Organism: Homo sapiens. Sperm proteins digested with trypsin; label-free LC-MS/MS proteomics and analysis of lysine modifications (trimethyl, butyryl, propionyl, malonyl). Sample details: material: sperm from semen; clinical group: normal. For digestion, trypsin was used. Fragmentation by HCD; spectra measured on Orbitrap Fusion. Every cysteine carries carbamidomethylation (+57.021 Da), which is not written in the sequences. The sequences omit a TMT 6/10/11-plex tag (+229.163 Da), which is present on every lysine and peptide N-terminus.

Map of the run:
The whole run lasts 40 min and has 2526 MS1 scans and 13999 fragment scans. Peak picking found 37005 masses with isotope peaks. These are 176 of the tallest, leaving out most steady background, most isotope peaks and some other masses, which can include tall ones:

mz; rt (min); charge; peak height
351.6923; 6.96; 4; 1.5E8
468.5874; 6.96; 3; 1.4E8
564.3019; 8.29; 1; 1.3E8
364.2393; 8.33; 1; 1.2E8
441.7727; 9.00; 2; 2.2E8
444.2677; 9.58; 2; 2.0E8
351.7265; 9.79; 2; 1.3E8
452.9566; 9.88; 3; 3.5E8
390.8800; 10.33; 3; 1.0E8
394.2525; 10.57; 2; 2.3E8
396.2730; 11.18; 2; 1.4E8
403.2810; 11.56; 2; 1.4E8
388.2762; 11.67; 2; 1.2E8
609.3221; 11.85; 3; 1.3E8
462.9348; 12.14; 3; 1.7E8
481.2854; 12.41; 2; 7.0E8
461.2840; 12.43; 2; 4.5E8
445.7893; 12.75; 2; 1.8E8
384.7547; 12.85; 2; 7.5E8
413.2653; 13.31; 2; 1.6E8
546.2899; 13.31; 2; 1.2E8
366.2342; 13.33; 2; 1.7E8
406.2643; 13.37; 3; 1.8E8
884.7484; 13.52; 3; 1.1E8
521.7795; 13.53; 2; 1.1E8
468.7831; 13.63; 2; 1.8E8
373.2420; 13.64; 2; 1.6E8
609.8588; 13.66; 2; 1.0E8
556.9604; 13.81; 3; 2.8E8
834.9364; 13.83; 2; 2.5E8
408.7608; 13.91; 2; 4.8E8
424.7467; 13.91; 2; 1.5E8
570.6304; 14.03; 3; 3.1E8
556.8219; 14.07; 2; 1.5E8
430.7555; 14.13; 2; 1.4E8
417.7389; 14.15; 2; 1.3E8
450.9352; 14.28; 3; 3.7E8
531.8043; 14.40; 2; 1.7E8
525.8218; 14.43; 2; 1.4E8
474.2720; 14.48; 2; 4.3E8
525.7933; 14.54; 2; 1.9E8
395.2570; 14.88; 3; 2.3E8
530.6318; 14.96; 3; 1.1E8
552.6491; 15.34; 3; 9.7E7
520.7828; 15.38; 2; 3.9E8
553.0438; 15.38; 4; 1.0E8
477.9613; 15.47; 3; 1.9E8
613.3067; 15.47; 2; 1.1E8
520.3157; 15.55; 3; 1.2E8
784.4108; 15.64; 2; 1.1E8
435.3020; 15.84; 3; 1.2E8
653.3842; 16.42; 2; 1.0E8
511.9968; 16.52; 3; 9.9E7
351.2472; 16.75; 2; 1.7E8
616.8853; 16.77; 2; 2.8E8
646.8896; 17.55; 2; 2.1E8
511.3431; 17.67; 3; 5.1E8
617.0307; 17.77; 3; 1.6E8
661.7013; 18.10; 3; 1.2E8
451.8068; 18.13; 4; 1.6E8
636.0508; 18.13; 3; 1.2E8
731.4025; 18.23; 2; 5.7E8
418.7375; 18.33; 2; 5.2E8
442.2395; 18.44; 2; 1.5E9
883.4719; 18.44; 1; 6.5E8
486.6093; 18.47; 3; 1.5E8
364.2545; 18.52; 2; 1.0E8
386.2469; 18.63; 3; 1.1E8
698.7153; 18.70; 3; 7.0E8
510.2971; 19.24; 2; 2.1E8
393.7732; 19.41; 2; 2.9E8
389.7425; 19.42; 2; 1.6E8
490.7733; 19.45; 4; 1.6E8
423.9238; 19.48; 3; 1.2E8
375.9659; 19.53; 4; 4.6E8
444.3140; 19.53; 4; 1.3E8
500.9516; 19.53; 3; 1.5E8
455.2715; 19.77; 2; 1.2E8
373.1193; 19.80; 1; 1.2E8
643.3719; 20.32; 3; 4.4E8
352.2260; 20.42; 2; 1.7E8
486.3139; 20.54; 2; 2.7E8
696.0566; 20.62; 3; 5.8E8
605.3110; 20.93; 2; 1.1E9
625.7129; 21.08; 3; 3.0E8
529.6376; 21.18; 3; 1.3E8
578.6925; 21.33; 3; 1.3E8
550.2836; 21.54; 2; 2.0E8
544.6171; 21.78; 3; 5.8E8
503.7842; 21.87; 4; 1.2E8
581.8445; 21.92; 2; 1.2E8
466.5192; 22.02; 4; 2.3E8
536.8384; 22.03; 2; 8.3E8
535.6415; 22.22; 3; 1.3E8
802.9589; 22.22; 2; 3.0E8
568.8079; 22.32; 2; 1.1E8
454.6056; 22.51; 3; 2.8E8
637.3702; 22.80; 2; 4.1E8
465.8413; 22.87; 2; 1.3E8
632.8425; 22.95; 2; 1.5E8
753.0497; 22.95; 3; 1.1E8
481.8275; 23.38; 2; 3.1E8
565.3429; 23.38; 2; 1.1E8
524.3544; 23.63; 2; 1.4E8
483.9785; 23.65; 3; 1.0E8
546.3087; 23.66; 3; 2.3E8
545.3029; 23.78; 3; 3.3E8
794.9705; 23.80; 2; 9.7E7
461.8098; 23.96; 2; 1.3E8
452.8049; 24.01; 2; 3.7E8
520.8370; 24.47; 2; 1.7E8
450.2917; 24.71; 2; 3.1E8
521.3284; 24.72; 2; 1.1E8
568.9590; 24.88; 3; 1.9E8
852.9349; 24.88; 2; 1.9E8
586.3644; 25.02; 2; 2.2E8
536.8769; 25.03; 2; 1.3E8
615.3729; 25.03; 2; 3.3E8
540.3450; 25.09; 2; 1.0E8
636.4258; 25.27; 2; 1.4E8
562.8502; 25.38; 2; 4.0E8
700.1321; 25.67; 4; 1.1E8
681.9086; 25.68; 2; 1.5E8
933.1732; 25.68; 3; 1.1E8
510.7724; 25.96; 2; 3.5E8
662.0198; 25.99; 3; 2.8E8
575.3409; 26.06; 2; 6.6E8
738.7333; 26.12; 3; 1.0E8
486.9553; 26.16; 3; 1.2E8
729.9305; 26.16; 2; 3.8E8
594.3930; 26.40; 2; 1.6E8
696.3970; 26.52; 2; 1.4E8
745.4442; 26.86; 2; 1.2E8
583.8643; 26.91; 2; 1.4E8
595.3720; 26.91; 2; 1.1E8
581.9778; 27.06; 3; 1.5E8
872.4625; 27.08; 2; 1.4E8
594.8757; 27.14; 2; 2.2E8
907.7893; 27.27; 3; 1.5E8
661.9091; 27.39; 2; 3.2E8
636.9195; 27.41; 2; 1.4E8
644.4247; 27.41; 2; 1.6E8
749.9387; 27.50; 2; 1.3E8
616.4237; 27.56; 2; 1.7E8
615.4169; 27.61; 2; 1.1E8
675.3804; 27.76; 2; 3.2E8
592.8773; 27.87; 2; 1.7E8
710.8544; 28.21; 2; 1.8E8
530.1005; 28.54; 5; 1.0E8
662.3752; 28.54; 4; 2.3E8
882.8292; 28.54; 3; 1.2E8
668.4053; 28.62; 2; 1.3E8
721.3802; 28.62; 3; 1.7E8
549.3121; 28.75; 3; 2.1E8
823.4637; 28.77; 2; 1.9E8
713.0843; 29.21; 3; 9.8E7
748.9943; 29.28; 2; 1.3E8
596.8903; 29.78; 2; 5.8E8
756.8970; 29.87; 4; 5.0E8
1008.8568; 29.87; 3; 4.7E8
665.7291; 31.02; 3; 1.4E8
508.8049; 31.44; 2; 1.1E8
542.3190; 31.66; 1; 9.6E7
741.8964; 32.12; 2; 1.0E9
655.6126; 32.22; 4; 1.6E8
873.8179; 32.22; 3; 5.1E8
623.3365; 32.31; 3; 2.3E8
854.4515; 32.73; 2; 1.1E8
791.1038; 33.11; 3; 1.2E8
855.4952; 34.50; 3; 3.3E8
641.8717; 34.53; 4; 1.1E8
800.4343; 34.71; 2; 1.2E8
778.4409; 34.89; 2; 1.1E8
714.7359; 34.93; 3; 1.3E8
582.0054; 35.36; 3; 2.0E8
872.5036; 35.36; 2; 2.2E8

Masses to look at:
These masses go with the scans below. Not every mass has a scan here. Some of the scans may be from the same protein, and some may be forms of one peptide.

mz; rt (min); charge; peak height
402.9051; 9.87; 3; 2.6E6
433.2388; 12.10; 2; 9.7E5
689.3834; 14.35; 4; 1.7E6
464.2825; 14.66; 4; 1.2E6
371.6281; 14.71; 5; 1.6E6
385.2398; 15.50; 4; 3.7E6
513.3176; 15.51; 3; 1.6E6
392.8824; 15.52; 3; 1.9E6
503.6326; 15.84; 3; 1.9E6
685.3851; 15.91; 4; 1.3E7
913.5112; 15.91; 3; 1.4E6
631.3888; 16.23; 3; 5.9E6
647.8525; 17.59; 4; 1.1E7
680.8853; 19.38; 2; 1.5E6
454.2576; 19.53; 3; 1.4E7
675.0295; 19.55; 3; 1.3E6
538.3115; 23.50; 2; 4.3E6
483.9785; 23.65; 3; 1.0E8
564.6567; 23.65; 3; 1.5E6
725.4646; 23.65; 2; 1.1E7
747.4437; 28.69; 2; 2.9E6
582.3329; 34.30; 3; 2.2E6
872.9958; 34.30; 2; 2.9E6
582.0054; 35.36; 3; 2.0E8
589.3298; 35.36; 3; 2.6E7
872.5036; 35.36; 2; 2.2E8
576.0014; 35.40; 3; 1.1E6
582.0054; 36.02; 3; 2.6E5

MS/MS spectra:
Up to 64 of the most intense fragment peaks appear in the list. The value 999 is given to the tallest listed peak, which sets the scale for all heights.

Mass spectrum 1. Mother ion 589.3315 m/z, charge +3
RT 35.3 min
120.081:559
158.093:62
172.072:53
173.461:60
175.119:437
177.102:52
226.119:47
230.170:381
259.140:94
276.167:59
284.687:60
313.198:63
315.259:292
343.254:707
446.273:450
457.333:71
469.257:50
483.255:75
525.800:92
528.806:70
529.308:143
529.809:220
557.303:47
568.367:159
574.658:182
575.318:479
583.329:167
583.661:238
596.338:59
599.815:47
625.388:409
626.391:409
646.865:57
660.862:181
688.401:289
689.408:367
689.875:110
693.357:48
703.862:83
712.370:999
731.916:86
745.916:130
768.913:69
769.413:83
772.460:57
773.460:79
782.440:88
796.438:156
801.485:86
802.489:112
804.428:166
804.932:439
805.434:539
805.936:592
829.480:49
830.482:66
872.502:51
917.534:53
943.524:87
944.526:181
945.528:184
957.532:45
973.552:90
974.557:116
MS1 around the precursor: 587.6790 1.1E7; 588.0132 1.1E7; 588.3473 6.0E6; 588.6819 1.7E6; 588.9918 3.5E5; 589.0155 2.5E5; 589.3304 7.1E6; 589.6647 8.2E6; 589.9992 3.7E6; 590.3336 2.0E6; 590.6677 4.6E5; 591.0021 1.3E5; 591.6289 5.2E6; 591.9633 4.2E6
Ions assigned: no assignments
Suggested sequence: not identified

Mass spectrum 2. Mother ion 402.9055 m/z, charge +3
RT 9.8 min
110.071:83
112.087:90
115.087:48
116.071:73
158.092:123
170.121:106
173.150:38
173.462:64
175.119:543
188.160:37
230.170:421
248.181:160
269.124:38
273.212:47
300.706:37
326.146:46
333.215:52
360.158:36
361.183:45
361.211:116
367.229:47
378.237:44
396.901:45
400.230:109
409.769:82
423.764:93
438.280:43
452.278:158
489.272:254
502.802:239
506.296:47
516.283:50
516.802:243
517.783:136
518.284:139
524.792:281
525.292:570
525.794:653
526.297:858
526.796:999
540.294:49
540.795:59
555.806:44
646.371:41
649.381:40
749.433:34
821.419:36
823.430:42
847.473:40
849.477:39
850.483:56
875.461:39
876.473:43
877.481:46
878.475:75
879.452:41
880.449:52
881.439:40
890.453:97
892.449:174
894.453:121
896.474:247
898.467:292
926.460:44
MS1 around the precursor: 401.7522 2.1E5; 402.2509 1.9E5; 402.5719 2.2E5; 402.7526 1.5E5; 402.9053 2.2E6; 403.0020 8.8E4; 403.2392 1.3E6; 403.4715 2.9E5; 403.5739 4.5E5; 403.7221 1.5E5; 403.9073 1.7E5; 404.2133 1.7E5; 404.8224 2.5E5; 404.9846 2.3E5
Ions assigned: no assignments
Suggested sequence: unidentified

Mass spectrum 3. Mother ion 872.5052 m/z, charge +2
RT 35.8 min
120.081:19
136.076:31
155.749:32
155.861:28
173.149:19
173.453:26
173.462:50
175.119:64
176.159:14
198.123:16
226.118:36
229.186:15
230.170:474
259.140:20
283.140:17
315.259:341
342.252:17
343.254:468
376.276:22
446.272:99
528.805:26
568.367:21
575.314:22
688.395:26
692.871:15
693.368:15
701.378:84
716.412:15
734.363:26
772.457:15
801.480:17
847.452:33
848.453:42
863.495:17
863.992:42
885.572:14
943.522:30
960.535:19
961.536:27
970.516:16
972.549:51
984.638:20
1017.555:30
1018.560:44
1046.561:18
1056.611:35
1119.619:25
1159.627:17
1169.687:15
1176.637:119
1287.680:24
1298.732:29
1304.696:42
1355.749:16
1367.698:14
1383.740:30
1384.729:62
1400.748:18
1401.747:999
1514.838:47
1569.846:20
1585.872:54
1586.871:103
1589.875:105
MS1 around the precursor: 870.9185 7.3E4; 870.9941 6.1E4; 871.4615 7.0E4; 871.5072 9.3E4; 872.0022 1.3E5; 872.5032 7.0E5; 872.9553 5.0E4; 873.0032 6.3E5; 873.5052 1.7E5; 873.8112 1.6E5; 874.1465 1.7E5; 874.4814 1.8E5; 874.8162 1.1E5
Ions assigned:
* 175.12 = y1
* 446.27 = y4
* 575.31 = y5
* 688.40 = y6
* 801.48 = y7
* 972.55 = y9
* 1119.62 = y10
* 1176.64 = y11
* 1304.70 = y12
* 1401.75 = y13
* 701.38 = y13 2+
* 343.25 = b1
* 568.37 = b3
* 772.46 = b5
* 943.52 = b7
* 1056.61 = b8
* 1169.69 = b9
* 1298.73 = b10
* 1355.75 = b11
* 259.14 = y2-NH3
* 1287.68 = y12-NH3
* 1383.74 = y13-H2O
* 1384.73 = y13-NH3
* 692.87 = y13-NH3 2+
* 315.26 = a1
* 863.50 = parent-H2O 2+
* 863.99 = parent-NH3 2+
* 198.12 = int PQ-CO
* 226.12 = int PQ
* 283.14 = int PQG
* 120.08 = Imm-F
* 230.17 = tag ion
* 693.37 = y13-NH3 2+ iso1
Suggested sequence: IPQGFGNLLEGLTR
Confidence: 0.99
Competing matches: none in contention
From: Sperm surface protein Sp17 (SPA17, Q15506)

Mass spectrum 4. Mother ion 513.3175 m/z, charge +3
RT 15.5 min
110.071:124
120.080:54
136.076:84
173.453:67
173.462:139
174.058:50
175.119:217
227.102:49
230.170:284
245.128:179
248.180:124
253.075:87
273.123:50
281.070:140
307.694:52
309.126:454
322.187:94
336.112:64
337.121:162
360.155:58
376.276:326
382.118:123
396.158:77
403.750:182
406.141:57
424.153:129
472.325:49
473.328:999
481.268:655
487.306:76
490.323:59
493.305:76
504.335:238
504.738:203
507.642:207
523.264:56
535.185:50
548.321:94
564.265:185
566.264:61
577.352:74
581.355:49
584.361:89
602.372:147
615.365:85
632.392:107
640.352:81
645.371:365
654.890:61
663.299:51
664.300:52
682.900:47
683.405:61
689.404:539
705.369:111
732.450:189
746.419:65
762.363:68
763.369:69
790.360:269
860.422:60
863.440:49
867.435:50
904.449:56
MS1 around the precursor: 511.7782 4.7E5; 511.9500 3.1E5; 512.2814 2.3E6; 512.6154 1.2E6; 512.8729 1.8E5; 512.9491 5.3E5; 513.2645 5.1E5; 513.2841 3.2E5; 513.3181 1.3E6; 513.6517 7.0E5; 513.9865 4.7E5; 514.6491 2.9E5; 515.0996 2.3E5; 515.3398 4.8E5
Ions assigned:
* 175.12 = y1
* 403.75 = y4 2+
* 581.36 = y7 2+
* 490.32 = b2
* 732.45 = b4
* 507.64 = parent-NH3 3+
* 110.07 = Imm-H
* 120.08 = Imm-F
* 230.17 = tag ion
Suggested sequence: FLLEHHKR
Confidence: 0.90
Competing matches: none in contention
From: DCN1-like protein 1 (DCUN1D1, Q96GG9)

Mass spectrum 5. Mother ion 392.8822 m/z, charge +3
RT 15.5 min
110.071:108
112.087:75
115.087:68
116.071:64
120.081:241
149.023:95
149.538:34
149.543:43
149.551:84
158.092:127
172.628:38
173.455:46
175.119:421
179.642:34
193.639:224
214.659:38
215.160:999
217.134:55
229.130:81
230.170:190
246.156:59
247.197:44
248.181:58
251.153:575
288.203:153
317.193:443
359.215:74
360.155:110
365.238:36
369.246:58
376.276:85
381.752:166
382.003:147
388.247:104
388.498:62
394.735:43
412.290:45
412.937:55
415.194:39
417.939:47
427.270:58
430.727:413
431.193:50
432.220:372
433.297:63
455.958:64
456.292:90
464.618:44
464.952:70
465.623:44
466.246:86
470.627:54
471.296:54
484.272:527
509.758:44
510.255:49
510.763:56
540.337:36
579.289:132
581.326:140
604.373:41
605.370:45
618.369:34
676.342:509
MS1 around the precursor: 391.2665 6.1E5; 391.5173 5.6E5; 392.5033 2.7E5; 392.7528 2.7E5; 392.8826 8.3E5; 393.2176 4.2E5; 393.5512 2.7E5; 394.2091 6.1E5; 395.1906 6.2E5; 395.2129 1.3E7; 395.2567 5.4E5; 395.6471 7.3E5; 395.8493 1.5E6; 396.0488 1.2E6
Ions assigned:
* 175.12 = y1
* 246.16 = y2
* 317.19 = y3
* 432.22 = y4
* 579.29 = y5
* 676.34 = y6
* 193.64 = b1 2+
* 251.15 = b2 2+
* 430.73 = b5 2+
* 466.25 = b6 2+
* 158.09 = y1-NH3
* 229.13 = y2-NH3
* 415.19 = y4-NH3
* 484.27 = b2-NH3
* 581.33 = b3-NH3
* 360.16 = int DPF
* 431.19 = int PFDA
* 112.09 = Imm-R-NH3
* 120.08 = Imm-F
* 230.17 = tag ion
Suggested sequence: RDPFDAAR
Confidence: 0.99
Competing matches: none in contention
From: SID1 transmembrane family member 1 (SIDT1, Q9NXL6)

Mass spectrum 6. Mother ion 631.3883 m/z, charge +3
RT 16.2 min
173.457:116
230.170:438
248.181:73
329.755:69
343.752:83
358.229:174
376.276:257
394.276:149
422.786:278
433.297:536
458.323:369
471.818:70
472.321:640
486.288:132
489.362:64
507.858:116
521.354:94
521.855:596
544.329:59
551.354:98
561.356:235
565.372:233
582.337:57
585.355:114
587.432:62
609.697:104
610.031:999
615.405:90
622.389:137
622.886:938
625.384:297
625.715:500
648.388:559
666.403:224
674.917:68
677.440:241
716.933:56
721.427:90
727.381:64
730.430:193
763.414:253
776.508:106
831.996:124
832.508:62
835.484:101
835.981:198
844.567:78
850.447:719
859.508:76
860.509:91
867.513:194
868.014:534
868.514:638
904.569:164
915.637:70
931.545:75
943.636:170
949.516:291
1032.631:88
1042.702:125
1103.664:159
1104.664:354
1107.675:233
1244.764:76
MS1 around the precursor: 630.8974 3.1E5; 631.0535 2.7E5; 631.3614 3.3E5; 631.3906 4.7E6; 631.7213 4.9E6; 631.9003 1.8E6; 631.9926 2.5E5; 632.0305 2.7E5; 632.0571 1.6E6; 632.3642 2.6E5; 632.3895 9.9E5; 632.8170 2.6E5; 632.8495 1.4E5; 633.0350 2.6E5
Ions assigned:
* 376.28 = y1
* 433.30 = y2
* 561.36 = y3
* 648.39 = y4
* 763.41 = y5
* 850.45 = y6
* 949.52 = y7
* 587.43 = b1
* 343.75 = b2 2+
* 394.28 = b3 2+
* 844.57 = b4
* 422.79 = b4 2+
* 943.64 = b5
* 472.32 = b5 2+
* 1042.70 = b6
* 521.86 = b6 2+
* 565.37 = b7 2+
* 1244.76 = b8
* 622.89 = b8 2+
* 666.40 = b9 2+
* 730.43 = b10 2+
* 544.33 = y3-NH3
* 721.43 = b10-H2O 2+
* 915.64 = a5
* 625.38 = parent-H2O 3+
* 625.72 = parent-NH3 3+
* 230.17 = tag ion
Suggested sequence: KVTGVVSDSQGK
Confidence: 0.99
Competing matches: none in contention
From: Oxysterol-binding protein 2 (OSBP2, Q969R2)

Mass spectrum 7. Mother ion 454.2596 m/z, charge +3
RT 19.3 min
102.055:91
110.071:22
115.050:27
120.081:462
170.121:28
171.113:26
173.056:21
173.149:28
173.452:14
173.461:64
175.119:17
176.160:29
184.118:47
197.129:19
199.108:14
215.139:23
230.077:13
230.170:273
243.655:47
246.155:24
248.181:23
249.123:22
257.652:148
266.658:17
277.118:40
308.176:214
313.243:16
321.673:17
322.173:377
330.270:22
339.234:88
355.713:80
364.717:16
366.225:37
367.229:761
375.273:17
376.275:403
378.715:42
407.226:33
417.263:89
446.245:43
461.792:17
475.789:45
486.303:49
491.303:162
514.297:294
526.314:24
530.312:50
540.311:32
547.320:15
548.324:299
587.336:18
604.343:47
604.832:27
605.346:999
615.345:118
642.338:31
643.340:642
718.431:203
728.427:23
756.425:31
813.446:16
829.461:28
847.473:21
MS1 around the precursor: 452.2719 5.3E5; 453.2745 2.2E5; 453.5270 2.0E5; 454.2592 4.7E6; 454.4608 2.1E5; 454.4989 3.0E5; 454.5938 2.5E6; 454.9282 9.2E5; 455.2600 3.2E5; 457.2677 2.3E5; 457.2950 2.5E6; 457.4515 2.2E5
Ions assigned:
* 376.28 = y1
* 491.30 = y2
* 246.16 = y2 2+
* 548.32 = y3
* 605.35 = y4
* 718.43 = y5
* 847.47 = y6
* 367.23 = b1
* 184.12 = b1 2+
* 514.30 = b2
* 257.65 = b2 2+
* 643.34 = b3
* 322.17 = b3 2+
* 756.43 = b4
* 378.72 = b4 2+
* 813.45 = b5
* 407.23 = b5 2+
* 530.31 = y3-H2O
* 587.34 = y4-H2O
* 829.46 = y6-H2O
* 339.23 = a1
* 486.30 = a2
* 615.35 = a3
* 728.43 = a4
* 115.05 = int GG
* 171.11 = int LG
* 173.06 = int GD
* 230.08 = int GGD
* 249.12 = int FE-CO
* 277.12 = int FE
* 102.06 = Imm-E
* 110.07 = Imm-H
* 120.08 = Imm-F
* 230.17 = tag ion
Suggested sequence: HFELGGDK
Confidence: 0.99
Competing matches: none in contention
From: Large ribosomal subunit protein eL42 (RPL36A, P83881) (or a close relative)

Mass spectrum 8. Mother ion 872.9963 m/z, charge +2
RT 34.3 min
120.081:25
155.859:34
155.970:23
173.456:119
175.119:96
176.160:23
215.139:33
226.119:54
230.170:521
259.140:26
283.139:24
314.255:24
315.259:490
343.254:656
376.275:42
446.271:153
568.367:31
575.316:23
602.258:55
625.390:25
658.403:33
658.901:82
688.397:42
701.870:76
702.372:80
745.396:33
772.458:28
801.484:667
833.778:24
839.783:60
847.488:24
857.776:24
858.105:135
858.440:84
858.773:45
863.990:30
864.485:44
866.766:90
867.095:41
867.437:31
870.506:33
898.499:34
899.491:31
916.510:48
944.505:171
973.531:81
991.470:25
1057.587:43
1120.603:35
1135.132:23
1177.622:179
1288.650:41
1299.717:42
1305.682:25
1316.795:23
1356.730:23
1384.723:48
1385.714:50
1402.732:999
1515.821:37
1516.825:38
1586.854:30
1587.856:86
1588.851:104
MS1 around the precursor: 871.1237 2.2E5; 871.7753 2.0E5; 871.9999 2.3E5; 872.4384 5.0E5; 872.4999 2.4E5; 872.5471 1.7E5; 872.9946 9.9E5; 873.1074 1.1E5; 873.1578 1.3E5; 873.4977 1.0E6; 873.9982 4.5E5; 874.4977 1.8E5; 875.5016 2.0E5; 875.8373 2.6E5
Relative to scan 3, the neutral mass is about 0.98 Da heavier. Recurring here: that scan's b1, b3, b5, y1, y4, y5, y6 and y7. Moved by the same mass: scan 3's b7 to 944.51, b8 to 1057.59, b10 to 1299.72, b11 to 1356.73, y9 to 973.53.
Ions assigned:
* 175.12 = y1
* 446.27 = y4
* 575.32 = y5
* 688.40 = y6
* 801.48 = y7
* 916.51 = y8
* 973.53 = y9
* 1120.60 = y10
* 1177.62 = y11
* 1305.68 = y12
* 1402.73 = y13
* 701.87 = y13 2+
* 343.25 = b1
* 568.37 = b3
* 625.39 = b4
* 772.46 = b5
* 944.51 = b7
* 1057.59 = b8
* 1299.72 = b10
* 1356.73 = b11
* 259.14 = y2-NH3
* 898.50 = y8-H2O
* 899.49 = y8-NH3
* 1288.65 = y12-NH3
* 1384.72 = y13-H2O
* 1385.71 = y13-NH3
* 315.26 = a1
* 863.99 = parent-H2O 2+
* 864.49 = parent-NH3 2+
* 215.14 = int LT
* 226.12 = int PQ
* 283.14 = int PQG
* 602.26 = int PQGFGN[+0.9840]
* 120.08 = Imm-F
* 230.17 = tag ion
* 702.37 = y13 2+ iso1
Suggested sequence: IPQGFGN[+0.9840]LLEGLTR
Confidence: 0.99
Competing matches: none in contention
From: Sperm surface protein Sp17 (SPA17, Q15506)

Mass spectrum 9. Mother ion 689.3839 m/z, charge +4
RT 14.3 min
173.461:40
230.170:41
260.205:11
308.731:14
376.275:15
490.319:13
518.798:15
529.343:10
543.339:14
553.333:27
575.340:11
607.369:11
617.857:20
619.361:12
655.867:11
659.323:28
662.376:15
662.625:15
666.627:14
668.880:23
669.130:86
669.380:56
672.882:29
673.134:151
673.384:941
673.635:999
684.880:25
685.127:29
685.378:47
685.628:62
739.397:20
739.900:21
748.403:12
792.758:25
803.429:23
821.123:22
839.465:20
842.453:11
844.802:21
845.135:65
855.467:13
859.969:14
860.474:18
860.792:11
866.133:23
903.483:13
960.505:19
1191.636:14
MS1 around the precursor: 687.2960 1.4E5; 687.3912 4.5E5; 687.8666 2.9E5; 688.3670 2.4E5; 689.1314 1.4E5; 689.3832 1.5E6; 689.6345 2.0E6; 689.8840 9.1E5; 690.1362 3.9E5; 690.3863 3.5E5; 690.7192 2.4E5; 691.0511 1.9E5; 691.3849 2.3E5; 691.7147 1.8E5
Ions assigned:
* 376.28 = y1
* 490.32 = y2
* 619.36 = y3
* 748.40 = y4
* 553.33 = y5 2+
* 617.86 = y6 2+
* 739.40 = y8 2+
* 803.43 = y9 2+
* 859.97 = y10 2+
* 903.48 = y11 2+
* 960.51 = y12 2+
* 518.80 = b5 2+
* 575.34 = b6 2+
* 673.38 = parent-CH4SO 4+
* 684.88 = parent-H2O 4+
* 685.13 = parent-NH3 4+
* 230.17 = tag ion
* 673.64 = parent-CH4SO 4+ iso1
* 685.38 = parent-NH3 4+ iso1
* 685.63 = parent-NH3 4+ iso2
* 739.90 = y8 2+ iso1
* 860.47 = y10 2+ iso1
Suggested sequence: M[+15.9949]KTNSLQNEEKEENK
Confidence: 0.99
Competing matches: none in contention
From: Sperm surface protein Sp17 (SPA17, Q15506)

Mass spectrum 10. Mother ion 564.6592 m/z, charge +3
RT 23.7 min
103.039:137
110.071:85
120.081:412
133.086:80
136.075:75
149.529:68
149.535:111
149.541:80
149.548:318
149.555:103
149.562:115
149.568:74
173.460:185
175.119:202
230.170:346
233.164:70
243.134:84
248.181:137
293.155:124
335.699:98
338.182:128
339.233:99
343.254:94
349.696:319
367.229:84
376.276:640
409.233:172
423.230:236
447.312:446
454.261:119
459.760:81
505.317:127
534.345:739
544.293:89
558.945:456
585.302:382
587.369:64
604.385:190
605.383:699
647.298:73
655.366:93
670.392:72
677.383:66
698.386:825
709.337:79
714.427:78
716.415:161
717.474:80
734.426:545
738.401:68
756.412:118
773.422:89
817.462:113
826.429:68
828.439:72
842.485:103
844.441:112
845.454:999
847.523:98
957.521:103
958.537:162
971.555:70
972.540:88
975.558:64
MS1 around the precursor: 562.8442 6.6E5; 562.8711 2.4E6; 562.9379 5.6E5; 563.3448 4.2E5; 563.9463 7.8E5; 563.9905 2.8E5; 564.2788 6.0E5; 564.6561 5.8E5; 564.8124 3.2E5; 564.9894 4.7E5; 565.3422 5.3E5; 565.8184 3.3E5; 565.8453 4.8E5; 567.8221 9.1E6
Ions assigned:
* 376.28 = y1
* 447.31 = y2
* 534.35 = y3
* 605.38 = y4
* 734.43 = y5
* 367.23 = b1
* 454.26 = b2
* 585.30 = b3
* 293.16 = b3 2+
* 698.39 = b4
* 349.70 = b4 2+
* 845.45 = b5
* 423.23 = b5 2+
* 958.54 = b6
* 544.29 = b7 2+
* 587.37 = y4-H2O
* 716.42 = y5-H2O
* 339.23 = a1
* 670.39 = a4
* 817.46 = a5
* 243.13 = int IE
* 110.07 = Imm-H
* 120.08 = Imm-F
* 230.17 = tag ion
Suggested sequence: HSMLFIEASAK
Confidence: 0.99
Competing matches: none in contention
From: Ras-related protein Rab-18 (RAB18, Q9NP72)

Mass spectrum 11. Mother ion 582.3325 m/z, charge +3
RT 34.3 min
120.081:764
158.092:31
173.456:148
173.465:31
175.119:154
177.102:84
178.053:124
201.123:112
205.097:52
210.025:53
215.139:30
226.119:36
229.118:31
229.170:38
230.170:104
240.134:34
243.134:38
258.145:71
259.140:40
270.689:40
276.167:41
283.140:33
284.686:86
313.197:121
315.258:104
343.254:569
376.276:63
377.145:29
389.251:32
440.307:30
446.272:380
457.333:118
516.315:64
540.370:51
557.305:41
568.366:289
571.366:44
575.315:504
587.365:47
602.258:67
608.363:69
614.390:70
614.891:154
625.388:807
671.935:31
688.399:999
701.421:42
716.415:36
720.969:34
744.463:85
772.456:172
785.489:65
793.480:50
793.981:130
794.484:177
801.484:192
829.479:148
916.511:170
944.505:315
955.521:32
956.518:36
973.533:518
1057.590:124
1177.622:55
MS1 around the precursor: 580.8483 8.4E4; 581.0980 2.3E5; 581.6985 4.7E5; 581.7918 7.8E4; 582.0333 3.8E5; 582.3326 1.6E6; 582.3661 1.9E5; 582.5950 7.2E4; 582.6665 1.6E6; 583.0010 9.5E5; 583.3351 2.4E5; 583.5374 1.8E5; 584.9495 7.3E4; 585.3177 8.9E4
Same neutral mass as scan 8, at another charge and at about the same time. Recurring here: scan 8's y1, y4, y5, y6, y7, y8, y9 and y11.
Ions assigned:
* 175.12 = y1
* 276.17 = y2
* 389.25 = y3
* 446.27 = y4
* 575.32 = y5
* 688.40 = y6
* 801.48 = y7
* 916.51 = y8
* 973.53 = y9
* 1177.62 = y11
* 343.25 = b1
* 440.31 = b2
* 568.37 = b3
* 625.39 = b4
* 772.46 = b5
* 829.48 = b6
* 944.51 = b7
* 1057.59 = b8
* 158.09 = y1-NH3
* 259.14 = y2-NH3
* 557.31 = y5-H2O
* 955.52 = y9-H2O
* 608.36 = b4-NH3
* 315.26 = a1
* 540.37 = a3
* 744.46 = a5
* 177.10 = int GF-CO
* 201.12 = int N[+0.9840]L-CO
* 205.10 = int GF
* 215.14 = int LT
* 226.12 = int PQ
* 229.12 = int N[+0.9840]L
* 243.13 = int LE
* 283.14 = int PQG
* 377.15 = int GFGN[+0.9840]
* 602.26 = int PQGFGN[+0.9840]
* 120.08 = Imm-F
* 230.17 = tag ion
* 956.52 = y9-H2O iso1
Suggested sequence: IPQGFGN[+0.9840]LLEGLTR
Confidence: 0.99
Competing matches: none in contention
From: Sperm surface protein Sp17 (SPA17, Q15506)

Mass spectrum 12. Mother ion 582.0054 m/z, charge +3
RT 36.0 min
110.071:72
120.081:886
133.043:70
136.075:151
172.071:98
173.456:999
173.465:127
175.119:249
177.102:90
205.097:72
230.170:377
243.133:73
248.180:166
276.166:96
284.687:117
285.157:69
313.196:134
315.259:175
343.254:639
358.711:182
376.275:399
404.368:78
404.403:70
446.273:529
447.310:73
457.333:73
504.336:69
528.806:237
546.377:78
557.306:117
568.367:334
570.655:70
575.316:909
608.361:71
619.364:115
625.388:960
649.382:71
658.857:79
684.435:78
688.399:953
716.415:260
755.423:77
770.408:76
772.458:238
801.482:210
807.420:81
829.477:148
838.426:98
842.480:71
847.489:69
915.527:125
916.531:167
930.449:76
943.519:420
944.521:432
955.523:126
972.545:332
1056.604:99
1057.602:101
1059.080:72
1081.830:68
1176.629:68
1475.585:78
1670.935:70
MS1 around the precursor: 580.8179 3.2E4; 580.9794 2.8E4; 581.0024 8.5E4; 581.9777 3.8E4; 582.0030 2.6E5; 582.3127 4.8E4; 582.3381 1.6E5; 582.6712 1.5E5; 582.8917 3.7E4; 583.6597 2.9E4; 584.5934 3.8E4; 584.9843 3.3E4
The same neutral mass as scan 3, at another charge and at about the same time. Recurring here: scan 3's b8, y1, y4, y5, y6, y7, y9 and y11.
Ions assigned:
* 175.12 = y1
* 276.17 = y2
* 446.27 = y4
* 575.32 = y5
* 688.40 = y6
* 801.48 = y7
* 915.53 = y8
* 972.55 = y9
* 1176.63 = y11
* 343.25 = b1
* 568.37 = b3
* 625.39 = b4
* 772.46 = b5
* 829.48 = b6
* 943.52 = b7
* 1056.60 = b8
* 557.31 = y5-H2O
* 955.52 = y9-NH3
* 608.36 = b4-NH3
* 755.42 = b5-NH3
* 315.26 = a1
* 172.07 = int GN
* 177.10 = int GF-CO
* 205.10 = int GF
* 243.13 = int LE
* 285.16 = int GNL
* 120.08 = Imm-F
* 230.17 = tag ion
* 944.52 = b7 iso1
* 1057.60 = b8 iso1
Suggested sequence: IPQGFGNLLEGLTR
Confidence: 0.99
Competing matches: none in contention
From: Sperm surface protein Sp17 (SPA17, Q15506)

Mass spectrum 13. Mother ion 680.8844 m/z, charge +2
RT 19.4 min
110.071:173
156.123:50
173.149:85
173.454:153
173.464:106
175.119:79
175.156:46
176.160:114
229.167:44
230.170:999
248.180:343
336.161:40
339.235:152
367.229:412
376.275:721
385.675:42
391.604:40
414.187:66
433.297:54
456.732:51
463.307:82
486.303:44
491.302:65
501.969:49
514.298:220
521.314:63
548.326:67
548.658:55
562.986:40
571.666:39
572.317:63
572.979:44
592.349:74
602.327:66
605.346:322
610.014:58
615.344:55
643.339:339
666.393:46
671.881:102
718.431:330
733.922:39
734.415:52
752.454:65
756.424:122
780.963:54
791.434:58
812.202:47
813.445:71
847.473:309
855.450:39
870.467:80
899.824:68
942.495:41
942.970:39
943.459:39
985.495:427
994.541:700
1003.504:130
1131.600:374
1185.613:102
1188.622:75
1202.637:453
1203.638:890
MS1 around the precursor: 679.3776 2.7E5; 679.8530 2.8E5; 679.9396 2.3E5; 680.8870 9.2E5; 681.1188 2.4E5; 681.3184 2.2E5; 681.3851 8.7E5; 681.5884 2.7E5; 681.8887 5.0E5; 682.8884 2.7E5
Same neutral mass as scan 7, at another charge and at about the same time. Recurring here: scan 7's b4, b5, y1, y2, y3, y4, y5 and y6.
Ions assigned:
* 376.28 = y1
* 491.30 = y2
* 548.33 = y3
* 605.35 = y4
* 718.43 = y5
* 847.47 = y6
* 994.54 = y7
* 367.23 = b1
* 514.30 = b2
* 643.34 = b3
* 756.42 = b4
* 813.45 = b5
* 870.47 = b6
* 985.50 = b7
* 339.24 = a1
* 486.30 = a2
* 615.34 = a3
* 671.88 = parent-H2O 2+
* 110.07 = Imm-H
* 230.17 = tag ion
Suggested sequence: HFELGGDK
Confidence: 0.99
Competing matches: none in contention
From: Large ribosomal subunit protein eL42 (RPL36A, P83881) (or a close relative)

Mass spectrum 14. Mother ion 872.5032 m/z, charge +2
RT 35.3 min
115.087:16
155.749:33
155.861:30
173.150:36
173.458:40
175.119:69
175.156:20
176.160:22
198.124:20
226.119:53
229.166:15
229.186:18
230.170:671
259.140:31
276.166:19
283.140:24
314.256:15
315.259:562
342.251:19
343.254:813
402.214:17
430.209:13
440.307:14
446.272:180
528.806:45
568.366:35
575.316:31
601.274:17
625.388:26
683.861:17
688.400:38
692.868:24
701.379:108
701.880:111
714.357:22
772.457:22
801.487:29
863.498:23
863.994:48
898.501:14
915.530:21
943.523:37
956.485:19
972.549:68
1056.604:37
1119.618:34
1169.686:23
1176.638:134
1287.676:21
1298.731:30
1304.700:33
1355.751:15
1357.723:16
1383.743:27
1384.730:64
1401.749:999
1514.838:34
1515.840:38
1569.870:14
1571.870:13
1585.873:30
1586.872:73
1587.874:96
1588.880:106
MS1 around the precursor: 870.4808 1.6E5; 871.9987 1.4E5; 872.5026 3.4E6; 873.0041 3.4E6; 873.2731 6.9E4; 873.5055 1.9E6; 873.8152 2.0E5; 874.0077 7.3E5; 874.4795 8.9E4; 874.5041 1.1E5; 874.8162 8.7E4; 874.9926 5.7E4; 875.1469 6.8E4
The same neutral mass as scan 12, at another charge. The peaks in common include that scan's y2, y4, y5, y6, y7, y8, y9 and y11.
Ions assigned:
* 175.12 = y1
* 276.17 = y2
* 446.27 = y4
* 575.32 = y5
* 688.40 = y6
* 801.49 = y7
* 915.53 = y8
* 972.55 = y9
* 1119.62 = y10
* 1176.64 = y11
* 1304.70 = y12
* 1401.75 = y13
* 701.38 = y13 2+
* 343.25 = b1
* 440.31 = b2
* 568.37 = b3
* 625.39 = b4
* 772.46 = b5
* 943.52 = b7
* 1056.60 = b8
* 1169.69 = b9
* 1298.73 = b10
* 1355.75 = b11
* 259.14 = y2-NH3
* 898.50 = y8-NH3
* 1287.68 = y12-NH3
* 1383.74 = y13-H2O
* 1384.73 = y13-NH3
* 692.87 = y13-NH3 2+
* 315.26 = a1
* 863.50 = parent-H2O 2+
* 863.99 = parent-NH3 2+
* 198.12 = int PQ-CO
* 226.12 = int PQ
* 283.14 = int PQG
* 430.21 = int PQGF
* 601.27 = int PQGFGN
* 230.17 = tag ion
* 701.88 = y13 2+ iso1
Suggested sequence: IPQGFGNLLEGLTR
Confidence: 0.99
Competing matches: none in contention
From: Sperm surface protein Sp17 (SPA17, Q15506)

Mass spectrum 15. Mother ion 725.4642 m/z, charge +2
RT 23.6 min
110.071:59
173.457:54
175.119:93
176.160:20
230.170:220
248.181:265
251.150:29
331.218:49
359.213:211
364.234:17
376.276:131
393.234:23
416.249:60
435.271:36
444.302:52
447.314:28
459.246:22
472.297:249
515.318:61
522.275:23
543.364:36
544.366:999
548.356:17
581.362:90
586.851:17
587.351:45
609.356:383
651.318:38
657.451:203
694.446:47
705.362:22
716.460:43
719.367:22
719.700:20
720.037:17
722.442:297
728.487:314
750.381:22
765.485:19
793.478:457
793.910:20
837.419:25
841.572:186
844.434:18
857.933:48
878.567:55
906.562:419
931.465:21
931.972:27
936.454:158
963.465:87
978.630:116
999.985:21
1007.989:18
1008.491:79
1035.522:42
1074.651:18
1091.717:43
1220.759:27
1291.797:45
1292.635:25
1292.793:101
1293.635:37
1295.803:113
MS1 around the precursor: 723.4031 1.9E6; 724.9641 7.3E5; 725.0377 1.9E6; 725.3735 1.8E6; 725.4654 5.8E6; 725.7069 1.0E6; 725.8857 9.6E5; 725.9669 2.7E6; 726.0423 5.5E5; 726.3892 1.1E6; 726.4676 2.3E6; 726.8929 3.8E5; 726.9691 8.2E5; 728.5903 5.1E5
Ions assigned:
* 376.28 = y1
* 447.31 = y2
* 544.37 = y3
* 657.45 = y4
* 728.49 = y5
* 841.57 = y6
* 978.63 = y7
* 1091.72 = y8
* 359.21 = b1
* 472.30 = b2
* 609.36 = b3
* 722.44 = b4
* 793.48 = b5
* 906.56 = b6
* 1074.65 = b8
* 331.22 = a1
* 444.30 = a2
* 581.36 = a3
* 694.45 = a4
* 765.49 = a5
* 878.57 = a6
* 716.46 = parent-H2O 2+
* 251.15 = int LH
* 364.23 = int LHL
* 435.27 = int LHLA
* 110.07 = Imm-H
* 230.17 = tag ion
Suggested sequence: ELHLAIPAK
Confidence: 0.99
Competing matches: none in contention
From: Izumo sperm-egg fusion protein 4 (IZUMO4, Q1ZYL8)

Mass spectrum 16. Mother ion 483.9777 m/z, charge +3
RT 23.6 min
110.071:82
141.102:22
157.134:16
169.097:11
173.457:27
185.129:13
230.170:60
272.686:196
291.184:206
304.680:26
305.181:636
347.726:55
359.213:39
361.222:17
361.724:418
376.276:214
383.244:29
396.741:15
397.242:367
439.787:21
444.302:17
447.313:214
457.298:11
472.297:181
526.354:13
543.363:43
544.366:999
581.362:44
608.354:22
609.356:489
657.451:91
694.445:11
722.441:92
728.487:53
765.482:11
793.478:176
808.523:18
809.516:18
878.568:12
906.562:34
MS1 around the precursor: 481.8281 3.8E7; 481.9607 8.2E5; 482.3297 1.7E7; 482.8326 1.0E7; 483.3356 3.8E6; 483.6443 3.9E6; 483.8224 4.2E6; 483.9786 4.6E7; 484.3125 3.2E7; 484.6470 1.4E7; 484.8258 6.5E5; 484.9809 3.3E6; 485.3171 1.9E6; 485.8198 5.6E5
The same neutral mass as scan 15, in a different charge state and at about the same time. Recurring here: scan 15's b4, b5, b6, y1, y2, y3, y4 and y5.
Ions assigned:
* 376.28 = y1
* 447.31 = y2
* 544.37 = y3
* 272.69 = y3 2+
* 657.45 = y4
* 728.49 = y5
* 359.21 = b1
* 472.30 = b2
* 609.36 = b3
* 305.18 = b3 2+
* 722.44 = b4
* 361.72 = b4 2+
* 793.48 = b5
* 397.24 = b5 2+
* 906.56 = b6
* 526.35 = y3-H2O
* 444.30 = a2
* 581.36 = a3
* 694.45 = a4
* 765.48 = a5
* 878.57 = a6
* 141.10 = int PA-CO
* 157.13 = int LA-CO
* 169.10 = int PA
* 185.13 = int LA
* 110.07 = Imm-H
* 230.17 = tag ion
Suggested sequence: ELHLAIPAK
Confidence: 0.99
Competing matches: none in contention
From: Izumo sperm-egg fusion protein 4 (IZUMO4, Q1ZYL8)

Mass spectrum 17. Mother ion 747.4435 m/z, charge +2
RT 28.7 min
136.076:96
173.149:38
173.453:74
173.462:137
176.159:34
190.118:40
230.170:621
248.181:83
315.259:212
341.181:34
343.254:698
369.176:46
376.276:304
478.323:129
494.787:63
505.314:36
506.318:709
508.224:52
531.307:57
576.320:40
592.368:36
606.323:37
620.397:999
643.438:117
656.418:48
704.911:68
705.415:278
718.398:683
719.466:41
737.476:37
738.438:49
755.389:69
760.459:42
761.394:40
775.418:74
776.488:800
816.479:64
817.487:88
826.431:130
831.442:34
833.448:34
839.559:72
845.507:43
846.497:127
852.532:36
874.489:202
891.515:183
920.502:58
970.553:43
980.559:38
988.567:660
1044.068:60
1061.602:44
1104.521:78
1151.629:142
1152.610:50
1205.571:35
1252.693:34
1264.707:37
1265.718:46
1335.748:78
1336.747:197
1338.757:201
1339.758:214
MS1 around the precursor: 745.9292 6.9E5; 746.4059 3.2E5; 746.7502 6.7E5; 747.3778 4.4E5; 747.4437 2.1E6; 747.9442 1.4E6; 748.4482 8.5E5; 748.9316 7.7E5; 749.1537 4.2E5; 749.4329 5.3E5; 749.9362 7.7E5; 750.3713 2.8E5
Ions assigned:
* 376.28 = y1
* 620.40 = y3
* 719.47 = y4
* 776.49 = y5
* 891.52 = y6
* 988.57 = y7
* 494.79 = y7 2+
* 1151.63 = y8
* 576.32 = y8 2+
* 343.25 = b1
* 506.32 = b2
* 718.40 = b4
* 775.42 = b5
* 874.49 = b6
* 315.26 = a1
* 478.32 = a2
* 846.50 = a6
* 738.44 = parent-H2O 2+
* 369.18 = int PN[+0.9840]GV
* 136.08 = Imm-Y
* 230.17 = tag ion
Suggested sequence: LYPN[+0.9840]GVPFK
Confidence: 0.99
Competing matches: none in contention
From: UBX domain-containing protein 11 (UBXN11, Q5T124)

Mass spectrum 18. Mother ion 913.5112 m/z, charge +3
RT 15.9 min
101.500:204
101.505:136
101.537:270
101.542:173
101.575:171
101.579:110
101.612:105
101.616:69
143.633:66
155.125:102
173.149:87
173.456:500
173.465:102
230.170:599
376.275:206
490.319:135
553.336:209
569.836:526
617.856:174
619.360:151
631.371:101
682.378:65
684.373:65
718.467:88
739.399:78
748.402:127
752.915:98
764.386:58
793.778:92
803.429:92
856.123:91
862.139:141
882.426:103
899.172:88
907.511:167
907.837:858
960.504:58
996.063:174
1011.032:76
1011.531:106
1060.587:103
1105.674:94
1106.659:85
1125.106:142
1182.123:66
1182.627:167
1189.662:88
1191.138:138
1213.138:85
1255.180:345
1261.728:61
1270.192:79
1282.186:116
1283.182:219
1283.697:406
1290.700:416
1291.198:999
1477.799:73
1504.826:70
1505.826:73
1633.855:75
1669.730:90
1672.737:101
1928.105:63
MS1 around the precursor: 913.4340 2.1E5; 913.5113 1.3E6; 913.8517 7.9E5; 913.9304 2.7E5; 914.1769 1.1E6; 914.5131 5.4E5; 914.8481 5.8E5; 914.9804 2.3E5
Against scan 9, the neutral mass is about 15.99 Da lighter. The peaks in common include scan 9's y2, y3, y4, y5 2+, y6 2+, y8 2+, y9 2+ and y12 2+.
Ions assigned:
* 376.28 = y1
* 490.32 = y2
* 619.36 = y3
* 748.40 = y4
* 1105.67 = y5
* 553.34 = y5 2+
* 617.86 = y6 2+
* 682.38 = y7 2+
* 1477.80 = y8
* 739.40 = y8 2+
* 803.43 = y9 2+
* 960.50 = y12 2+
* 1011.03 = y13 2+
* 1189.66 = y14 2+
* 718.47 = b2
* 1261.73 = b7
* 631.37 = b7 2+
* 1504.83 = b9
* 752.92 = b9 2+
* 1633.86 = b10
* 996.06 = b11 2+
* 1060.59 = b12 2+
* 1125.11 = b13 2+
* 1182.12 = b14 2+
* 907.51 = parent-H2O 3+
* 907.84 = parent-NH3 3+
* 230.17 = tag ion
* 1011.53 = y13 2+ iso1
* 1182.63 = b14 2+ iso1
* 1505.83 = b9 iso1
Suggested sequence: MKTNSLQNEEKEENK
Confidence: 0.99
Competing matches: none in contention
From: Sperm surface protein Sp17 (SPA17, Q15506)

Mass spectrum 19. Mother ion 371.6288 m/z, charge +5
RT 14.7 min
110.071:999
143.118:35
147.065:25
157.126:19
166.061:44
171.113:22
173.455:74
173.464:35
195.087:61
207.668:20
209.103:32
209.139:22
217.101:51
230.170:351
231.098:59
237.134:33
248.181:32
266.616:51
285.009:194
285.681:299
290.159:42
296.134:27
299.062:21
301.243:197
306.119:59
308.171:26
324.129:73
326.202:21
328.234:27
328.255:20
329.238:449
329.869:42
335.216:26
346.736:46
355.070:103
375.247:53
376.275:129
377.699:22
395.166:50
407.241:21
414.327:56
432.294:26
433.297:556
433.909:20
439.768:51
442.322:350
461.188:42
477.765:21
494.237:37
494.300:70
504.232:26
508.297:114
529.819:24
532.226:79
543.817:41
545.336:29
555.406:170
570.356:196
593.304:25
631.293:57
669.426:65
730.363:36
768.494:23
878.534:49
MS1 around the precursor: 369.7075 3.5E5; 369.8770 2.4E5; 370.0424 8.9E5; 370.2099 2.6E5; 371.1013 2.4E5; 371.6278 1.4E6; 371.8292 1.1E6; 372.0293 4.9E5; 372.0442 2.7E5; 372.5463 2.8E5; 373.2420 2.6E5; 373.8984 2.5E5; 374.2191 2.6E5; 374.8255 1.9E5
Ions assigned:
* 376.28 = y1
* 433.30 = y2
* 570.36 = y3
* 285.68 = y3 2+
* 669.43 = y4
* 335.22 = y4 2+
* 768.49 = y5
* 326.20 = y7 3+
* 433.91 = y10 3+
* 329.24 = b1
* 442.32 = b2
* 555.41 = b3
* 346.74 = b4 2+
* 375.25 = b5 2+
* 878.53 = b6
* 439.77 = b6 2+
* 508.30 = b7 2+
* 543.82 = b8 2+
* 301.24 = a1
* 414.33 = a2
* 143.12 = int AV-CO
* 171.11 = int AV
* 195.09 = int HG
* 209.10 = int HA
* 209.14 = int VH-CO
* 237.13 = int VH
* 306.12 = int HGE-H2O
* 308.17 = int LHG
* 324.13 = int HGE
* 395.17 = int GEHA
* 407.24 = int HAVV
* 461.19 = int HGEH
* 110.07 = Imm-H
* 230.17 = tag ion
Suggested sequence: VILHGEHAVVHGK
Confidence: 0.99
Competing matches: none in contention
From: Mevalonate kinase (MVK, Q03426)

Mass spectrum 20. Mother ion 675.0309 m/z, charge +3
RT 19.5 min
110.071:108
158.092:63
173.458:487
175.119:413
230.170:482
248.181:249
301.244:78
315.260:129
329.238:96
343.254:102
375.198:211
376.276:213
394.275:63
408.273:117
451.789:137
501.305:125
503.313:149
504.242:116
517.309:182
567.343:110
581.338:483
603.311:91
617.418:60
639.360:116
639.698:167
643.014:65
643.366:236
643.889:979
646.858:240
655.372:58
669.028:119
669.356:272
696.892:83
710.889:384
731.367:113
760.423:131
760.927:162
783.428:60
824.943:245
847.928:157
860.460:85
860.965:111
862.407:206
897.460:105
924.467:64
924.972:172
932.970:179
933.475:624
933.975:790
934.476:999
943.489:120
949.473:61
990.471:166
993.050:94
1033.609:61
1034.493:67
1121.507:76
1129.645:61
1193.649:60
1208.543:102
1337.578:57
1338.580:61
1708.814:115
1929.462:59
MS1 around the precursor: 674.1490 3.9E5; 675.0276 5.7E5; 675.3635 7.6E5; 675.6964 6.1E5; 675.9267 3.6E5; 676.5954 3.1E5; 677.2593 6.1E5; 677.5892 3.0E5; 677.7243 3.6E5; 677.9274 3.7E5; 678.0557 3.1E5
Ions assigned:
* 175.12 = y1
* 375.20 = y3
* 504.24 = y4
* 603.31 = y5
* 731.37 = y6
* 862.41 = y7
* 990.47 = y8
* 1121.51 = y9
* 1208.54 = y10
* 1337.58 = y11
* 847.93 = y12 2+
* 329.24 = b1
* 408.27 = b3 2+
* 451.79 = b4 2+
* 1033.61 = b5
* 517.31 = b5 2+
* 581.34 = b6 2+
* 646.86 = b7 2+
* 710.89 = b8 2+
* 760.42 = b9 2+
* 824.94 = b10 2+
* 860.46 = b11 2+
* 158.09 = y1-NH3
* 301.24 = a1
* 669.03 = parent-H2O 3+
* 669.36 = parent-NH3 3+
* 230.17 = tag ion
* 760.93 = b9 2+ iso1
* 860.97 = b11 2+ iso1
* 1338.58 = y11 iso1
Suggested sequence: VKESMQMQVEAER
Confidence: 0.99
Competing matches: none in contention
From: Stomatin-like protein 2, mitochondrial (STOML2, Q9UJZ1)

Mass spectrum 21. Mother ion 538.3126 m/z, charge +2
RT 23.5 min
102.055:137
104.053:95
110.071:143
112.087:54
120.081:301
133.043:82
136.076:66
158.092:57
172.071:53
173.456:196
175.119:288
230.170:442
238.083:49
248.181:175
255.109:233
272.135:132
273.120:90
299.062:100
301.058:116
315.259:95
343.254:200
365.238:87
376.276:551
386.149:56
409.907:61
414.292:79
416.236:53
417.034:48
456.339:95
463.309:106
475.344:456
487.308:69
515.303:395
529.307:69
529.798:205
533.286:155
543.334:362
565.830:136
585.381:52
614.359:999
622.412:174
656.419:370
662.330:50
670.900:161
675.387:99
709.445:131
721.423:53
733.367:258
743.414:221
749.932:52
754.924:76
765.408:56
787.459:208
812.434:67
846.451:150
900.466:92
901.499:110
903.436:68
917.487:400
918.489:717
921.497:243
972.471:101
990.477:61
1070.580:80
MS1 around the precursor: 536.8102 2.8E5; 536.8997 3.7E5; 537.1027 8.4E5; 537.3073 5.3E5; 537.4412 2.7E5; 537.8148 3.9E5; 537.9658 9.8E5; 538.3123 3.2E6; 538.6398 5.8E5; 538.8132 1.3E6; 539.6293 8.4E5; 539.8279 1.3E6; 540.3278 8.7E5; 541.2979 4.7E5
Ions assigned:
* 175.12 = y1
* 533.29 = y4
* 662.33 = y5
* 733.37 = y6
* 343.25 = b1
* 414.29 = b2
* 543.33 = b3
* 656.42 = b4
* 787.46 = b5
* 901.50 = b6
* 158.09 = y1-NH3
* 272.14 = y2-NH3
* 315.26 = a1
* 529.31 = parent-H2O 2+
* 529.80 = parent-NH3 2+
* 102.06 = Imm-E
* 104.05 = Imm-M
* 112.09 = Imm-R-NH3
* 230.17 = tag ion
Suggested sequence: LAEIMNR
Confidence: 0.99
Competing matches: none in contention
From: Rho-associated protein kinase 1 (ROCK1, Q13464) (or a close relative)

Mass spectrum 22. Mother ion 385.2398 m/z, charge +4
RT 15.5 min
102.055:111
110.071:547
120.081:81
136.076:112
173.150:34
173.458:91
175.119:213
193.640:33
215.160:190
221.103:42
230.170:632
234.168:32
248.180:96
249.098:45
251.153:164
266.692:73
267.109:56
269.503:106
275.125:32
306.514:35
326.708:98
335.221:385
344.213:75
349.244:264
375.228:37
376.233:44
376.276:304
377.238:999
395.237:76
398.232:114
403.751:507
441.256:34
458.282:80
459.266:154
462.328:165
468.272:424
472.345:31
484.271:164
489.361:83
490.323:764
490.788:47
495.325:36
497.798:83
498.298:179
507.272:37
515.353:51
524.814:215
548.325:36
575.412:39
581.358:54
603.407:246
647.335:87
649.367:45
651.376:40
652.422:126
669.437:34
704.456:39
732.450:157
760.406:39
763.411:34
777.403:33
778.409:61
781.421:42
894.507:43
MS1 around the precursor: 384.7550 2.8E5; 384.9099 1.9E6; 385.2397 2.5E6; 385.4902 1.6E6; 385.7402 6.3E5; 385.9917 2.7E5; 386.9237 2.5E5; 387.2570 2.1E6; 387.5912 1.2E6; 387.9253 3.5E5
The same neutral mass as scan 4, in a different charge state and at about the same time. The peaks in common include that scan's b2, b4, y1, y4 2+ and y7 2+.
Ions assigned:
* 175.12 = y1
* 266.69 = y2 2+
* 669.44 = y3
* 335.22 = y3 2+
* 403.75 = y4 2+
* 269.50 = y4 3+
* 468.27 = y5 2+
* 524.81 = y6 2+
* 581.36 = y7 2+
* 377.24 = b1
* 490.32 = b2
* 603.41 = b3
* 732.45 = b4
* 515.35 = y2-NH3
* 326.71 = y3-NH3 2+
* 395.24 = y4-NH3 2+
* 459.27 = y5-H2O 2+
* 349.24 = a1
* 462.33 = a2
* 575.41 = a3
* 704.46 = a4
* 249.10 = int EH-H2O
* 267.11 = int EH
* 275.13 = int HH
* 495.33 = int HK
* 102.06 = Imm-E
* 110.07 = Imm-H
* 120.08 = Imm-F
* 230.17 = tag ion
Suggested sequence: FLLEHHKR
Confidence: 0.99
Competing matches: none in contention
From: DCN1-like protein 1 (DCUN1D1, Q96GG9)

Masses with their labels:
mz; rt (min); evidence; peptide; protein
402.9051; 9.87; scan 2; no label; -
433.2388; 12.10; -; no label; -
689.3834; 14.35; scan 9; M[+15.9949]KTNSLQNEEKEENK; SPA17
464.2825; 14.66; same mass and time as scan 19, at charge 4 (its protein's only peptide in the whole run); VILHGEHAVVHGK; MVK (rests on one peptide)
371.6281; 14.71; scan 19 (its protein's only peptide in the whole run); VILHGEHAVVHGK; MVK (rests on one peptide)
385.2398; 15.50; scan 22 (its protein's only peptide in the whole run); FLLEHHKR; DCUN1D1 (rests on one peptide)
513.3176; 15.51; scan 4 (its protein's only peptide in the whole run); FLLEHHKR; DCUN1D1 (rests on one peptide)
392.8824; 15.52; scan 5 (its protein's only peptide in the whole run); RDPFDAAR; SIDT1 (rests on one peptide)
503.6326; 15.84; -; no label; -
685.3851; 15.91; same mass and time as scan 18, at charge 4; MKTNSLQNEEKEENK; SPA17
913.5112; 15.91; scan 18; MKTNSLQNEEKEENK; SPA17
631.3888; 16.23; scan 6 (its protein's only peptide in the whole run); KVTGVVSDSQGK; OSBP2 (rests on one peptide)
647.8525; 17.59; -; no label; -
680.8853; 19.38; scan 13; HFELGGDK; RPL36A (or a close relative)
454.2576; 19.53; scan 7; HFELGGDK; RPL36A (or a close relative)
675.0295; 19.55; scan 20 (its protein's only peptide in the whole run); VKESMQMQVEAER; STOML2 (rests on one peptide)
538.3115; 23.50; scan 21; LAEIMNR; ROCK1 (or a close relative)
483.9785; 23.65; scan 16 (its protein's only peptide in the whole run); ELHLAIPAK; IZUMO4 (rests on one peptide)
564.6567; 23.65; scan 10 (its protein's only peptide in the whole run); HSMLFIEASAK; RAB18 (rests on one peptide)
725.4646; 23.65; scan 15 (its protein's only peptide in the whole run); ELHLAIPAK; IZUMO4 (rests on one peptide)
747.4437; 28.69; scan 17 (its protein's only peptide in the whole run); LYPN[+0.9840]GVPFK; UBXN11 (rests on one peptide)
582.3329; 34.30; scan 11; IPQGFGN[+0.9840]LLEGLTR; SPA17
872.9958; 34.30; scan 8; IPQGFGN[+0.9840]LLEGLTR; SPA17
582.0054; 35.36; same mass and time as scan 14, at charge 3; IPQGFGNLLEGLTR; SPA17
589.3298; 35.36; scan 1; no label; -
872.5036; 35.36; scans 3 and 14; IPQGFGNLLEGLTR; SPA17
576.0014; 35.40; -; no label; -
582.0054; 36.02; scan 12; IPQGFGNLLEGLTR; SPA17

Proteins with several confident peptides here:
- Scans 3, 8, 9, 11, 12, 14 and 18: 2 peptides of Sperm surface protein Sp17 (SPA17, Q15506). These scans cover residues 12-25 and 137-151 of its 151 residues.